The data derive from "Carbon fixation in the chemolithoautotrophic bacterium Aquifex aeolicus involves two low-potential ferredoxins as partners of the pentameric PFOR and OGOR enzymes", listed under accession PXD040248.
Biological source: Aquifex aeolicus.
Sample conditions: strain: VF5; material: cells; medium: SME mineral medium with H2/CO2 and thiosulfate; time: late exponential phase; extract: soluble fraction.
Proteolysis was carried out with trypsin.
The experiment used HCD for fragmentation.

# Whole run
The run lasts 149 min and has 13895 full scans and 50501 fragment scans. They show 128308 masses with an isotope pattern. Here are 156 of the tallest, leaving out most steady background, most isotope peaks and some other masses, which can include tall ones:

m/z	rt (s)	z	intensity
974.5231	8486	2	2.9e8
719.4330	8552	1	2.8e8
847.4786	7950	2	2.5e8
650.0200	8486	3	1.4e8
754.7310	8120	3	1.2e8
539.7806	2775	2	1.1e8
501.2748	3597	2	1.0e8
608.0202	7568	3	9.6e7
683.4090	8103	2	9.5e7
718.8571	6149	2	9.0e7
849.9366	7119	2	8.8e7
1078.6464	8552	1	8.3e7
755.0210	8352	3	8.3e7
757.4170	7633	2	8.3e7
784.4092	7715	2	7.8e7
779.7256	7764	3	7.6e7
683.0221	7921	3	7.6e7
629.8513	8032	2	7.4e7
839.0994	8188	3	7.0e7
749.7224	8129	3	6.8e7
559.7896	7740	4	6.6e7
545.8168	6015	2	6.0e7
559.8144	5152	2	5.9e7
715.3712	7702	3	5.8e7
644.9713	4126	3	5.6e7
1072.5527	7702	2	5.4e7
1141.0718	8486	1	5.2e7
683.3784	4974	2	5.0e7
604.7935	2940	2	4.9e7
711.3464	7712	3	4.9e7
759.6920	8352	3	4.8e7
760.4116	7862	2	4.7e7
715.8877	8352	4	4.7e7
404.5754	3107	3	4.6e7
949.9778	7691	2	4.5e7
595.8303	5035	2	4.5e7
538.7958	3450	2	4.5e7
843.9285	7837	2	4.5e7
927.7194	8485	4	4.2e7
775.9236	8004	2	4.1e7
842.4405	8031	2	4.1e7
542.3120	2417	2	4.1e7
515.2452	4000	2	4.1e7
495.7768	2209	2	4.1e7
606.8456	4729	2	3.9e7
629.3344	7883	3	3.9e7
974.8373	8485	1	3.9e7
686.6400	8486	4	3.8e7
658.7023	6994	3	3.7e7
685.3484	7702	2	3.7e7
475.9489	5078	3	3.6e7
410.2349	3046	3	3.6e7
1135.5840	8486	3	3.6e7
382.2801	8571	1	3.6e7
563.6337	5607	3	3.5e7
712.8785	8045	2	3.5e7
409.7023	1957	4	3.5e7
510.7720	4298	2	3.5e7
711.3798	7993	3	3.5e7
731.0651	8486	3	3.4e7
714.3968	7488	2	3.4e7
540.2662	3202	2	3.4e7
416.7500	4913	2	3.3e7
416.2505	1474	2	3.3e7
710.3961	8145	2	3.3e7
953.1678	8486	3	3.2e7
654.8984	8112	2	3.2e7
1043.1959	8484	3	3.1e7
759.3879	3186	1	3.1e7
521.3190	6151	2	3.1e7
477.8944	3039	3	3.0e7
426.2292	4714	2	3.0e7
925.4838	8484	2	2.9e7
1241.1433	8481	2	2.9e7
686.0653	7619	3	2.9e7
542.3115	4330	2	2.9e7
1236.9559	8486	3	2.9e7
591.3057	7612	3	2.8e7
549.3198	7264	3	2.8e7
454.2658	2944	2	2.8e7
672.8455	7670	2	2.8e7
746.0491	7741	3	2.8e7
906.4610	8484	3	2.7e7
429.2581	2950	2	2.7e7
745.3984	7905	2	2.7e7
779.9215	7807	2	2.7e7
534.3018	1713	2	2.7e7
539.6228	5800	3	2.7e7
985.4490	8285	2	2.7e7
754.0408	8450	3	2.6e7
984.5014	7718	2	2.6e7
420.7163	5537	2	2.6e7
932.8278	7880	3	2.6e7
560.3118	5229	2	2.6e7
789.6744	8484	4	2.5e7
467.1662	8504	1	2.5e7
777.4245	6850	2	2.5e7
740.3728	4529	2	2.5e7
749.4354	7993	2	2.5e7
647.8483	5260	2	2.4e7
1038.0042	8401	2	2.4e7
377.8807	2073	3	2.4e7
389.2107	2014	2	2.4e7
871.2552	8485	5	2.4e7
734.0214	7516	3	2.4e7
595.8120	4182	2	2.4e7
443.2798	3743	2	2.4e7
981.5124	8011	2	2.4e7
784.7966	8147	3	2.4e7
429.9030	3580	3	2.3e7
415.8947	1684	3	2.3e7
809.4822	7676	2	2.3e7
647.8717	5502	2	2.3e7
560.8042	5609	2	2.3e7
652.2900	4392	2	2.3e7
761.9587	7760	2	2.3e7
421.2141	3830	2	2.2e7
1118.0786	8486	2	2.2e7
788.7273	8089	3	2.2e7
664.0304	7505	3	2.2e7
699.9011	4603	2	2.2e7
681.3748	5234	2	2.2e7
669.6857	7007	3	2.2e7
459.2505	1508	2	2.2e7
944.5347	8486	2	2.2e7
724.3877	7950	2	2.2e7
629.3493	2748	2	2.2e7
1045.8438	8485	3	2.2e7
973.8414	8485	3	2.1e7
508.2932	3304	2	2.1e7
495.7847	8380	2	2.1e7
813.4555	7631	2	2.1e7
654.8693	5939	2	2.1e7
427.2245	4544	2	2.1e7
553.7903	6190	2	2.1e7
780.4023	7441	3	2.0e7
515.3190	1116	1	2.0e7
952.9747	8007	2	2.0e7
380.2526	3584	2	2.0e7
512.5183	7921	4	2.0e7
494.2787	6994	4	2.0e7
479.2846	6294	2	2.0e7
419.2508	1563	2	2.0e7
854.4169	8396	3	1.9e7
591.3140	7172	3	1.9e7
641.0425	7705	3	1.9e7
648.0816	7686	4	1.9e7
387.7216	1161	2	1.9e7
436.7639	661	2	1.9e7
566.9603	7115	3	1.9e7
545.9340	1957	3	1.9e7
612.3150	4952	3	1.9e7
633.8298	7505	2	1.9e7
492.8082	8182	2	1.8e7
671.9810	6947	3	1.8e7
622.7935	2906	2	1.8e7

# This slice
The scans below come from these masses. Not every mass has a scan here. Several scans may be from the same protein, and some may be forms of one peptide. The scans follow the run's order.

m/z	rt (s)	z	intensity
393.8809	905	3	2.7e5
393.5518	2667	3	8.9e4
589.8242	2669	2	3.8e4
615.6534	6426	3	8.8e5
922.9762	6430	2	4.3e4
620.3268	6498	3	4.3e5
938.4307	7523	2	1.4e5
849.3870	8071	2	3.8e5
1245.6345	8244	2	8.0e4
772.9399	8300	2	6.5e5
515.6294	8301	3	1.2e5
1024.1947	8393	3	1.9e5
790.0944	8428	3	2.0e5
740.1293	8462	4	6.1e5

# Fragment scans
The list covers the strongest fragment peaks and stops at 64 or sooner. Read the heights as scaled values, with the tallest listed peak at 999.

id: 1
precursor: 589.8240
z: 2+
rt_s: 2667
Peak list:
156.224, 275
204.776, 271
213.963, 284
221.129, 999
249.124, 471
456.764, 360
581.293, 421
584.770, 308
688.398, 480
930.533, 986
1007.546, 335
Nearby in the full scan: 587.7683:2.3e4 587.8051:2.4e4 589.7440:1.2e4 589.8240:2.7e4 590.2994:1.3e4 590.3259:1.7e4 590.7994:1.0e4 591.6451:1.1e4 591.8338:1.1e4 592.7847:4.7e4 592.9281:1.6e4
Peak identities: 688.398 = y6, 930.533 = y8 +EI, 249.124 = b2 +TF, 456.764 = y8-H2O^2, 221.129 = a2
Candidate sequences:
- TFEIKEGQVK [60%]

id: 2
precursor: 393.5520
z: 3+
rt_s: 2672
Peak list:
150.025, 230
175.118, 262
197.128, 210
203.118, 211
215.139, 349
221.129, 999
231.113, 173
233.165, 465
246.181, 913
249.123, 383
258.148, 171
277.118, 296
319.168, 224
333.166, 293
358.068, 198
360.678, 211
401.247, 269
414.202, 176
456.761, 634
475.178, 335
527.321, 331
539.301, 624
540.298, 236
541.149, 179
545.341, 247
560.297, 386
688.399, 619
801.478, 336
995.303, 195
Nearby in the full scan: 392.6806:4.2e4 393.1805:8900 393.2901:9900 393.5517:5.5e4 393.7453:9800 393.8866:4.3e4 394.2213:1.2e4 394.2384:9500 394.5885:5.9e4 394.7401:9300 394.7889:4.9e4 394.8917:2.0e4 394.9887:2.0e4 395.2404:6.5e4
Peak identities: 246.181 = y2 +VK, 560.297 = y5 +EGQ, 688.399 = y6 +K, 801.478 = y7 +I, 401.247 = y7^2, 539.301 = y9^2 +FE, 249.123 = b2 +TF, 456.761 = y8-H2O^2, 231.113 = b2-H2O, 221.129 = a2, 277.118 = internal FE
Candidate sequences:
- TFEIKEGQVK [99%]

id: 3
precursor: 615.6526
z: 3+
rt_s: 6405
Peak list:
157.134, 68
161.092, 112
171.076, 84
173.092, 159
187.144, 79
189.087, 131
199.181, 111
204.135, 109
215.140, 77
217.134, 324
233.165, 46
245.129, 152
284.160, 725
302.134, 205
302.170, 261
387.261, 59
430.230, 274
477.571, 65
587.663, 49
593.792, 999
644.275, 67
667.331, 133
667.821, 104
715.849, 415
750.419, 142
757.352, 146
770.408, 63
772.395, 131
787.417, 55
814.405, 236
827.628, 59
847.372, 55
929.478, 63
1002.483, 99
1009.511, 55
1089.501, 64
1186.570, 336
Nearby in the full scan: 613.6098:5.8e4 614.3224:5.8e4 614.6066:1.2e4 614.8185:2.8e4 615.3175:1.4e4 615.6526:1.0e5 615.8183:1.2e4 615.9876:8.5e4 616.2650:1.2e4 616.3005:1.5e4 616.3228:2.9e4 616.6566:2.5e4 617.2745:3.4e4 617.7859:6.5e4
Peak identities: 204.135 = y2 +GK, 430.230 = y4 +PE, 929.478 = y8, 1186.570 = y10 +PC[Carbamidomethyl], 593.792 = y10^2, 667.331 = y11^2 +F, 715.849 = y12^2 +P, 772.395 = y13^2 +L, 189.087 = b2 +ST, 302.170 = b3 +L, 171.076 = b2-H2O, 284.160 = b3-H2O, 161.092 = a2, 187.144 = internal TL-CO, 215.140 = internal TL, 217.134 = internal PF-CO, 245.129 = internal PF, 644.275 = internal PC[Carbamidomethyl]EEK, 757.352 = internal PC[Carbamidomethyl]EEKI
Candidate sequences:
- STLLPFPC[Carbamidomethyl]EEKIPEGK [99%]

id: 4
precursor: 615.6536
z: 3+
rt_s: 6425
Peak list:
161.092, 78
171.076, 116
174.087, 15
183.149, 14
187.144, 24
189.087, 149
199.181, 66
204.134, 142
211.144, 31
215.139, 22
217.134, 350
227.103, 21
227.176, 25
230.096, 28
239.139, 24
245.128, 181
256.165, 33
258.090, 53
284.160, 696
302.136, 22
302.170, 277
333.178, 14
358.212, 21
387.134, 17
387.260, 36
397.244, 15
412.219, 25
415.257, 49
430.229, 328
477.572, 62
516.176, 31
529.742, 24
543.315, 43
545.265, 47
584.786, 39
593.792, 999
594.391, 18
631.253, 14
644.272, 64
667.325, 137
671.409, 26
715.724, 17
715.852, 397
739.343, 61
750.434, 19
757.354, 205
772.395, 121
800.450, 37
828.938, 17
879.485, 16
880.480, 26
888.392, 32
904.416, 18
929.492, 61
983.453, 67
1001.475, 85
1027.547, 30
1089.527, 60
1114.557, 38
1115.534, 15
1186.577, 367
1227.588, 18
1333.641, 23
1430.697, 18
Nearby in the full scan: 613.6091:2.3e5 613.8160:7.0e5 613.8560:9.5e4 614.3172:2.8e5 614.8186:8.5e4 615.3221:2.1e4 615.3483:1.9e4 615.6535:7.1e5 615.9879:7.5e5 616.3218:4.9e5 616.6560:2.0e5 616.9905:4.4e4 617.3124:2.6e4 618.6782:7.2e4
The same precursor as scan 3 and at about the same time. Shared peaks include scan 3's y2, y4, y8, y10, y10^2, y11^2, y12^2 and y13^2.
Peak identities: 204.134 = y2 +GK, 333.178 = y3 +E, 430.229 = y4 +P, 543.315 = y5 +I, 671.409 = y6 +K, 800.450 = y7 +E, 929.492 = y8 +E, 1089.527 = y9 +C[Carbamidomethyl], 545.265 = y9^2, 1186.577 = y10 +P, 593.792 = y10^2, 1333.641 = y11 +F, 667.325 = y11^2, 1430.697 = y12 +P, 715.852 = y12^2, 772.395 = y13^2 +L, 828.938 = y14^2 +L, 189.087 = b2 +ST, 302.170 = b3 +L, 415.257 = b4 +L, 412.219 = y4-H2O, 584.786 = y10-H2O^2, 171.076 = b2-H2O, 284.160 = b3-H2O, 397.244 = b4-H2O, 161.092 = a2, 387.260 = a4, 183.149 = internal LP-CO, 187.144 = internal TL-CO, 199.181 = internal LL-CO, 211.144 = internal LP, 215.139 = internal TL, 217.134 = internal PF-CO, 227.103 = internal PE, 227.176 = internal LL, 230.096 = internal PC[Carbamidomethyl]-CO, 245.128 = internal PF, 258.090 = internal PC[Carbamidomethyl], 358.212 = internal LPF, 387.134 = internal PC[Carbamidomethyl]E, 516.176 = internal PC[Carbamidomethyl]EE, 631.253 = internal PFPC[Carbamidomethyl]E, 644.272 = internal PC[Carbamidomethyl]EEK, 757.354 = internal PC[Carbamidomethyl]EEKI
Candidate sequences:
- STLLPFPC[Carbamidomethyl]EEKIPEGK [99%]

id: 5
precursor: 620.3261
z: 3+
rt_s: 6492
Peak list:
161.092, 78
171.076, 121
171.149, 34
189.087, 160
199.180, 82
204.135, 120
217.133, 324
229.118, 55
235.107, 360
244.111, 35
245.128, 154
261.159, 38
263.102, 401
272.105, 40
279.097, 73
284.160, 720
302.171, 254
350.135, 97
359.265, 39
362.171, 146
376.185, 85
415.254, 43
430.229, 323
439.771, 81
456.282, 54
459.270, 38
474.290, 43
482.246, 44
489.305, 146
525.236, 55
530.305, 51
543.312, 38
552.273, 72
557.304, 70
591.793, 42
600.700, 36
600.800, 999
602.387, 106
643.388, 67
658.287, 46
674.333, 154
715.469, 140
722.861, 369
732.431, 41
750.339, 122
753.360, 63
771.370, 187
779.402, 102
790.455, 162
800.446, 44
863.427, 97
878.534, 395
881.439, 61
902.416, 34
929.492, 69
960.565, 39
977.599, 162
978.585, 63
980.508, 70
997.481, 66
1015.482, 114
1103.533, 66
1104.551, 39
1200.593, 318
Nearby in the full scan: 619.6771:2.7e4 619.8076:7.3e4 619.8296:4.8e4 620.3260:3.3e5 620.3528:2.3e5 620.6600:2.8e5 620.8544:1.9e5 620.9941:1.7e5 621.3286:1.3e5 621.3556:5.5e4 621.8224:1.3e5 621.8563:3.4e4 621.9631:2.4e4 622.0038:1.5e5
Against scan 4, this peptide measures about 14.02 Da heavier. The peaks in common include scan 4's b2, b3, b4, y2, y4, y5, y7 and y8. Moved by the same mass, divided by the ion's charge: scan 4's y9 to 1103.533, y9^2 to 552.273, y10 to 1200.593, y10^2 to 600.800, y11^2 to 674.333.
Peak identities: 204.135 = y2 +GK, 430.229 = y4 +PE, 543.312 = y5 +I, 800.446 = y7 +EK, 929.492 = y8 +E, 1103.533 = y9 +C[Propionamide], 552.273 = y9^2, 1200.593 = y10 +P, 600.800 = y10^2, 674.333 = y11^2 +F, 722.861 = y12^2 +P, 779.402 = y13^2 +L, 189.087 = b2 +ST, 302.171 = b3 +L, 415.254 = b4 +L, 591.793 = y10-H2O^2, 171.076 = b2-H2O, 284.160 = b3-H2O, 161.092 = a2, 217.133 = internal PF-CO, 244.111 = internal PC[Propionamide]-CO, 245.128 = internal PF, 272.105 = internal PC[Propionamide], 658.287 = internal PC[Propionamide]EEK, 771.370 = internal PC[Propionamide]EEKI
Candidate sequences:
- STLLPFPC[Propionamide]EEKIPEGK [90%]

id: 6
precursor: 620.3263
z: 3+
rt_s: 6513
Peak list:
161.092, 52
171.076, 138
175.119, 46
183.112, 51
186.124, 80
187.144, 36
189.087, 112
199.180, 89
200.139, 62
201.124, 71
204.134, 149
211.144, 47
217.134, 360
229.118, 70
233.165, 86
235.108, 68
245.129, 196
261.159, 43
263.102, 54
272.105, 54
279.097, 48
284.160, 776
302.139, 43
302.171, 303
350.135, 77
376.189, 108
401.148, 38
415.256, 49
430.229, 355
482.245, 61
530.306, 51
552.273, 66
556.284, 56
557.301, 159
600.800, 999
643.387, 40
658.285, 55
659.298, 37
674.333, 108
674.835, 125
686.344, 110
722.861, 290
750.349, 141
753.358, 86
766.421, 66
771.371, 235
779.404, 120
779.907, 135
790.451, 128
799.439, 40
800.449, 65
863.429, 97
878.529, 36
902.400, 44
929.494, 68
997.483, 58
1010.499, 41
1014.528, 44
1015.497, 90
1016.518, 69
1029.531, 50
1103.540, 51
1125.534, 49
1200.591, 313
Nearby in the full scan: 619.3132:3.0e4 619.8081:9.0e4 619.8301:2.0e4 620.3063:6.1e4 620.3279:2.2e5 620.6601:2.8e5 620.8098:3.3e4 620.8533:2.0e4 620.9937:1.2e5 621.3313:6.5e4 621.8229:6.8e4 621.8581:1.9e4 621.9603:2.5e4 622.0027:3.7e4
The same precursor as scan 5 and at about the same time. The peaks in common include scan 5's y8, y9, y9^2, y10, y10^2, y11^2, y12^2 and y13^2.
Peak identities: 204.134 = y2 +GK, 430.229 = y4 +PE, 800.449 = y7 +EKI, 929.494 = y8 +E, 1103.540 = y9 +C[Propionamide], 552.273 = y9^2, 1200.591 = y10 +P, 600.800 = y10^2, 674.333 = y11^2 +F, 722.861 = y12^2 +P, 779.404 = y13^2 +L, 189.087 = b2 +ST, 302.171 = b3 +L, 415.256 = b4 +L, 186.124 = y2-H2O, 171.076 = b2-H2O, 284.160 = b3-H2O, 161.092 = a2, 211.144 = internal LP, 217.134 = internal PF-CO, 245.129 = internal PF, 272.105 = internal PC[Propionamide], 401.148 = internal PC[Propionamide]E, 658.285 = internal PC[Propionamide]EEK, 771.371 = internal PC[Propionamide]EEKI, 674.835 = y11^2 13C, 779.907 = y13^2 13C
Candidate sequences:
- STLLPFPC[Propionamide]EEKIPEGK [90%]

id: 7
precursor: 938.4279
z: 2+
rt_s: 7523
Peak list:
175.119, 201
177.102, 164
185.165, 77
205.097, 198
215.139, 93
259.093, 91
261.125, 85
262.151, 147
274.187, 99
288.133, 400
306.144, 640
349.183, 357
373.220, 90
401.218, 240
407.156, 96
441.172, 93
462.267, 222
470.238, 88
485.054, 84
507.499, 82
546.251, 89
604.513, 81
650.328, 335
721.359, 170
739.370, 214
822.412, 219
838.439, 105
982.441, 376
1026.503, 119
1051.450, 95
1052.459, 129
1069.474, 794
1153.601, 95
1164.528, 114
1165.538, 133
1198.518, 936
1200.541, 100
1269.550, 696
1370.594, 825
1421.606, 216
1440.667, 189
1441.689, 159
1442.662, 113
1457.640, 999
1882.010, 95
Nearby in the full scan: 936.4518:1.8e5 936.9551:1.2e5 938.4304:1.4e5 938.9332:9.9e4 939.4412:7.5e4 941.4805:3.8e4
Peak identities: 175.119 = y1 +R, 262.151 = y2 +S, 349.183 = y3 +S, 462.267 = y4 +L, 650.328 = y6 +GM, 721.359 = y7 +A, 822.412 = y8 +T, 982.441 = y9 +C[Carbamidomethyl], 1069.474 = y10 +S, 1198.518 = y11 +E, 1269.550 = y12 +A, 1370.594 = y13 +T, 1457.640 = y14 +S, 205.097 = b2 +GF, 306.144 = b3 +T, 1052.459 = y10-NH3, 288.133 = b3-H2O, 401.218 = b4-H2O, 177.102 = a2, 215.139 = internal TL
Candidate sequences:
- GFTLSTAESC[Carbamidomethyl]TAGMLSSR [99%]

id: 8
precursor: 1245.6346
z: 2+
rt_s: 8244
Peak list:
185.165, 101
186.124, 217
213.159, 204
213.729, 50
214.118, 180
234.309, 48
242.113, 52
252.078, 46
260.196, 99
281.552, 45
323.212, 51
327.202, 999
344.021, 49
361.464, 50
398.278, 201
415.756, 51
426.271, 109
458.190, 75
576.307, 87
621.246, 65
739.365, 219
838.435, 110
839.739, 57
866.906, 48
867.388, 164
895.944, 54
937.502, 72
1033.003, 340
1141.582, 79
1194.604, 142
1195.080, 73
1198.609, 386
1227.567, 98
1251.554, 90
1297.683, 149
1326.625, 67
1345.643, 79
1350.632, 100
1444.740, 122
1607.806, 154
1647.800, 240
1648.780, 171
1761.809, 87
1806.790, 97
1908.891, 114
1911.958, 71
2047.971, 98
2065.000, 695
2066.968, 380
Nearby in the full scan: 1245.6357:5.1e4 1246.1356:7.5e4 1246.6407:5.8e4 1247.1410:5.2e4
Peak identities: 260.196 = y2 +LK, 576.307 = y5 +SND, 739.365 = y6 +Y, 838.435 = y7 +V, 937.502 = y8 +V, 1141.582 = y10 +GF, 1198.609 = y11 +G, 1297.683 = y12 +V, 1444.740 = y13 +F, 1607.806 = y14 +Y, 2065.000 = y19, 1033.003 = y19^2, 213.159 = b2 +IV, 327.202 = b3 +N, 426.271 = b4 +V, 2047.971 = y19-NH3, 185.165 = a2, 398.278 = a4, 186.124 = internal VN-CO, 214.118 = internal VN, 242.113 = internal PGS, 458.190 = internal PGSSE
Candidate sequences:
- IVNVPGSSEYFVGGFVVYSNDLK [99%]

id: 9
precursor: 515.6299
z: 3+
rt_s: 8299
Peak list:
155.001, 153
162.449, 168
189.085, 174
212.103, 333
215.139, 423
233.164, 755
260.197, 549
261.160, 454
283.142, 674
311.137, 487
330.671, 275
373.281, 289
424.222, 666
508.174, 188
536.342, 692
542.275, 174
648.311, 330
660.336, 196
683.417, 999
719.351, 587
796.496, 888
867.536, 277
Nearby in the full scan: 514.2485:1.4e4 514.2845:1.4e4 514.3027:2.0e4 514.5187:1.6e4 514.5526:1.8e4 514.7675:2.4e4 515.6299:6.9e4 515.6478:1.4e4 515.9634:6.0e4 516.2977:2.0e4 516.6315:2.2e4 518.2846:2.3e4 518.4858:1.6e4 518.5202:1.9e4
Peak identities: 260.197 = y2 +LK, 373.281 = y3 +L, 536.342 = y4 +Y, 683.417 = y5 +F, 796.496 = y6 +I, 867.536 = y7 +A, 261.160 = b2 +FL, 660.336 = b6-H2O, 233.164 = a2, 189.085 = internal ST, 283.142 = internal FY-CO, 311.137 = internal FY, 424.222 = internal IFY
Candidate sequences:
- FLSTQTAIFYLLK [99%]

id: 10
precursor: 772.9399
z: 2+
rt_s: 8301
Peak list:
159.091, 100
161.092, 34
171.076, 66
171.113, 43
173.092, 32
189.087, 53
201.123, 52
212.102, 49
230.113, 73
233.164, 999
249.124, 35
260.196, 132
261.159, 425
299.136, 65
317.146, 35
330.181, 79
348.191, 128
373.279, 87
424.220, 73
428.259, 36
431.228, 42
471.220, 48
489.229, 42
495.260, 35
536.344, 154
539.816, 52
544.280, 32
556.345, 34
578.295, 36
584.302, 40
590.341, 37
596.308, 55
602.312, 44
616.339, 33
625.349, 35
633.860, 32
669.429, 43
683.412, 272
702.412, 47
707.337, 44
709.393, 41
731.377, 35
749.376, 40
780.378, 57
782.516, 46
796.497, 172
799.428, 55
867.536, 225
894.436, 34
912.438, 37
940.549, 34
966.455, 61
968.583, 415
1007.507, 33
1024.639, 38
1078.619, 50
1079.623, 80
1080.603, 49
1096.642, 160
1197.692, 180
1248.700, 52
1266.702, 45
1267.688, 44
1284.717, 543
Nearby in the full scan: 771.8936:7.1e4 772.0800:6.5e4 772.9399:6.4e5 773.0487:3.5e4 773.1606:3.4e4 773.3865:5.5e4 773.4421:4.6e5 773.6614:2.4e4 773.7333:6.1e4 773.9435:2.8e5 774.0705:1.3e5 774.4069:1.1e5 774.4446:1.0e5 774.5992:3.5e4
The same neutral mass as scan 9, at another charge and at about the same time. The peaks in common include scan 9's b2, y2, y3, y4, y5, y6 and y7.
Peak identities: 260.196 = y2 +LK, 373.279 = y3 +L, 536.344 = y4 +Y, 683.412 = y5 +F, 796.497 = y6 +I, 867.536 = y7 +A, 968.583 = y8 +T, 1096.642 = y9 +Q, 1197.692 = y10 +T, 1284.717 = y11 +S, 261.159 = b2 +FL, 348.191 = b3 +S, 749.376 = b7, 1078.619 = y9-H2O, 1079.623 = y9-NH3, 539.816 = y9-H2O^2, 590.341 = y10-H2O^2, 1266.702 = y11-H2O, 633.860 = y11-H2O^2, 330.181 = b3-H2O, 431.228 = b4-H2O, 731.377 = b7-H2O, 1267.688 = b11-H2O, 233.164 = a2, 161.092 = internal ST-CO, 171.076 = internal ST-H2O, 173.092 = internal TA, 189.087 = internal ST, 201.123 = internal LS, 212.102 = internal TQ-H2O, 230.113 = internal TQ, 299.136 = internal STQ-H2O, 317.146 = internal STQ, 424.220 = internal IFY, 495.260 = internal AIFY
Candidate sequences:
- FLSTQTAIFYLLK [99%]

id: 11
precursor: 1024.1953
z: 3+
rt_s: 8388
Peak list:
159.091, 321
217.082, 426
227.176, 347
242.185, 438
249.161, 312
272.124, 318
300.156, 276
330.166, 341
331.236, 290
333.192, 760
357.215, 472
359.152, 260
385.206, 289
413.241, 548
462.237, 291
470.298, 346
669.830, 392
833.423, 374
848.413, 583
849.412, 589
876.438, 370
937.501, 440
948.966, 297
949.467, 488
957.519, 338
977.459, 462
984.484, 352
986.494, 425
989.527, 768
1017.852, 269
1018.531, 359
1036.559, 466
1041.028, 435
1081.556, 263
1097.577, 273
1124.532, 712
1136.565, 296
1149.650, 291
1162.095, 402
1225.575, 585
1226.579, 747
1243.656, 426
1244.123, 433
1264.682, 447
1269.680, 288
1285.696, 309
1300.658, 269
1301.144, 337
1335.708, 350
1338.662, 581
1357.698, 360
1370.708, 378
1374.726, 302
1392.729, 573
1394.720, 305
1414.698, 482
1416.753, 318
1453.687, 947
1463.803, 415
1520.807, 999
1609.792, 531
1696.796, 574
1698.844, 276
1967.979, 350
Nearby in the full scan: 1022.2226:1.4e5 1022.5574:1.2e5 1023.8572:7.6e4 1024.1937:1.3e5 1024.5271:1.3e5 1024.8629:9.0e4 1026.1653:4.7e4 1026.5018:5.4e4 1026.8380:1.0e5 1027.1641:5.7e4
Peak identities: 333.192 = y2 +WK, 462.237 = y3 +E, 848.413 = y6 +KEE, 977.459 = y7 +E, 1124.532 = y8 +F, 1225.575 = y9 +T, 1338.662 = y10 +L, 669.830 = y10^2, 1453.687 = y11 +D, 1609.792 = y13 +GV, 1696.796 = y14 +S, 948.966 = y16^2 +SL, 1967.979 = y17 +A, 984.484 = y17^2, 1041.028 = y18^2 +L, 1097.577 = y19^2 +I, 1162.095 = y20^2 +E, 1300.658 = y22^2 +NY, 1414.698 = y24^2 +DL, 242.185 = b2 +LK, 357.215 = b3 +D, 470.298 = b4 +L, 876.438 = b7 +NYE, 989.527 = b8 +I, 1243.656 = b11-NH3, 1017.852 = prec-H2O^3, 227.176 = internal IL, 272.124 = internal GVD, 330.166 = internal DLT, 385.206 = internal GVDL, 159.091 = immonium W, 849.412 = y6 13C, 949.467 = y16^2 13C, 1226.579 = y9 13C
Candidate sequences:
- LKDLNYEILASLSGVDLTFEKEEEWK with an M+1 precursor [99%]

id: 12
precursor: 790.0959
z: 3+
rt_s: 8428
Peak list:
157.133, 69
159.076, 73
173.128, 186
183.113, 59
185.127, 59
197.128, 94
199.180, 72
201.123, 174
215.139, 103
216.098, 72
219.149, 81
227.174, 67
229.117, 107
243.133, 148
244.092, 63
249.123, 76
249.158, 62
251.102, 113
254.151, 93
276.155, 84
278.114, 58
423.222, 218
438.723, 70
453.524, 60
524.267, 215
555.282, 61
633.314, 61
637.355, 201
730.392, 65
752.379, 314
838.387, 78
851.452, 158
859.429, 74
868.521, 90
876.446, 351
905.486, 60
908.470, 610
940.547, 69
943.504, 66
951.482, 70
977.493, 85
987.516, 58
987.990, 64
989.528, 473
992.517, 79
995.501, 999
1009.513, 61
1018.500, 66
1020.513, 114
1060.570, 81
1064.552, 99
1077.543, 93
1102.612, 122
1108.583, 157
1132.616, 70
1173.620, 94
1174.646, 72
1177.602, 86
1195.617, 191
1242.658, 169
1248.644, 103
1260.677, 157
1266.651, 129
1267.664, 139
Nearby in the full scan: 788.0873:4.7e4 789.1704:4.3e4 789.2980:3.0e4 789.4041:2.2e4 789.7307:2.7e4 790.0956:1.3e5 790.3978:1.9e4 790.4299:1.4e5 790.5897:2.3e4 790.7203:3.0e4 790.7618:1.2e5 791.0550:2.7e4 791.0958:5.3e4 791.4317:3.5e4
Peak identities: 276.155 = y2 +EK, 423.222 = y3 +F, 524.267 = y4 +T, 637.355 = y5 +L, 752.379 = y6 +D, 851.452 = y7 +V, 908.470 = y8 +G, 995.501 = y9 +S, 1108.583 = y10 +L, 1195.617 = y11 +S, 1266.651 = y12 +A, 876.446 = b7, 438.723 = b7^2, 989.528 = b8 +I, 1102.612 = b9 +L, 1260.677 = b11 +AS, 977.493 = y9-H2O, 1177.602 = y11-H2O, 1248.644 = y12-H2O, 1242.658 = b11-H2O, 157.133 = internal LA-CO, 159.076 = internal AS, 173.128 = internal SL-CO, 183.113 = internal SL-H2O, 185.127 = internal LA, 197.128 = internal LT-H2O, 199.180 = internal IL-CO, 201.123 = internal SL, 215.139 = internal LT, 227.174 = internal IL, 229.117 = internal DL, 243.133 = internal EI, 249.123 = internal TF, 278.114 = internal NY, 1267.664 = y12 13C
Candidate sequences:
- LKDLNYEILASLSGVDLTFEK [99%]

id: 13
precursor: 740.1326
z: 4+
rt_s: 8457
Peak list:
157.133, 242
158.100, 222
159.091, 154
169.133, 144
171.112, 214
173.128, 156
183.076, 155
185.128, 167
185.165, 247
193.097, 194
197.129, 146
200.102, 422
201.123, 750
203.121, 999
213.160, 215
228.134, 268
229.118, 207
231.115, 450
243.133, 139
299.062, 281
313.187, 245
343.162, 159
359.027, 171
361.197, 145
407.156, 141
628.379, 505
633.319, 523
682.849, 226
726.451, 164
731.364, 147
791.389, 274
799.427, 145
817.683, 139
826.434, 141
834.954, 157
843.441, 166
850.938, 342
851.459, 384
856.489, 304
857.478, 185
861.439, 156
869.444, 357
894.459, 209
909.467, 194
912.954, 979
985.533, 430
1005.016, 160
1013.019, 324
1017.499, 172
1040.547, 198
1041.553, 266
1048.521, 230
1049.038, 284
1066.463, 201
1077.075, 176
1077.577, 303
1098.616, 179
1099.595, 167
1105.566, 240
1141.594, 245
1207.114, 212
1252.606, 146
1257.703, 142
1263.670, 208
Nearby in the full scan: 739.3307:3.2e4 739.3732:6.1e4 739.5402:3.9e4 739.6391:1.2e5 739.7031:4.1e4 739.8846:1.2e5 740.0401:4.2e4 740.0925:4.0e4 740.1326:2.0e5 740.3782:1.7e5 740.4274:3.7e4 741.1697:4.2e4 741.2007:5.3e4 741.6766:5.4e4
Peak identities: 1105.566 = y8, 1252.606 = y9 +F, 791.389 = y12^2 +DLT, 869.444 = y14^2 +GV, 912.954 = y15^2 +S, 1013.019 = y17^2 +SL, 1048.521 = y18^2 +A, 682.849 = y23^4, 229.118 = b2 +DL, 343.162 = b3 +N, 861.439 = b7, 843.441 = b7-H2O, 201.123 = a2, 407.156 = internal NYE, 159.091 = immonium W
Candidate sequences:
- DLNYEILASLSGVDLTFEKEEEWKK with an M+1 precursor [80%]

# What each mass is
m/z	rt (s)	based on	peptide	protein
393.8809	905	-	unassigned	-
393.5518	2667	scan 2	TFEIKEGQVK	CinA C-terminal domain-containing protein (O67801)
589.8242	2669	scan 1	TFEIKEGQVK (uncertain)	CinA C-terminal domain-containing protein (O67801), if the peptide is right
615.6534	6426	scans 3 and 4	STLLPFPC[Carbamidomethyl]EEKIPEGK	CinA C-terminal domain-containing protein (O67801)
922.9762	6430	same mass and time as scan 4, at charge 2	STLLPFPC[Carbamidomethyl]EEKIPEGK	CinA C-terminal domain-containing protein (O67801)
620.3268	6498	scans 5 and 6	STLLPFPC[Propionamide]EEKIPEGK	CinA C-terminal domain-containing protein (O67801)
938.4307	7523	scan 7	GFTLSTAESC[Carbamidomethyl]TAGMLSSR	CinA C-terminal domain-containing protein (O67801)
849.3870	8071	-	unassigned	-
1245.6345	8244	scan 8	IVNVPGSSEYFVGGFVVYSNDLK	CinA C-terminal domain-containing protein (O67801)
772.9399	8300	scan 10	FLSTQTAIFYLLK	CinA C-terminal domain-containing protein (O67801)
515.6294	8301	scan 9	FLSTQTAIFYLLK	CinA C-terminal domain-containing protein (O67801)
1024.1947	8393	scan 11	LKDLNYEILASLSGVDLTFEKEEEWK with an M+1 precursor	CinA C-terminal domain-containing protein (O67801)
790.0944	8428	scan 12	LKDLNYEILASLSGVDLTFEK	CinA C-terminal domain-containing protein (O67801)
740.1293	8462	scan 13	DLNYEILASLSGVDLTFEKEEEWKK with an M+1 precursor (uncertain)	CinA C-terminal domain-containing protein (O67801), if the peptide is right

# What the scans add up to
- Scans 2, 3, 4, 5, 6, 7, 8, 9, 10, 11 and 12: 7 peptides of CinA C-terminal domain-containing protein (aq_1996, O67801). These scans cover residues 2-17, 22-31, 34-59, 89-129 and 213-225 of its 229 residues. Scans 1 and 13 may belong here too.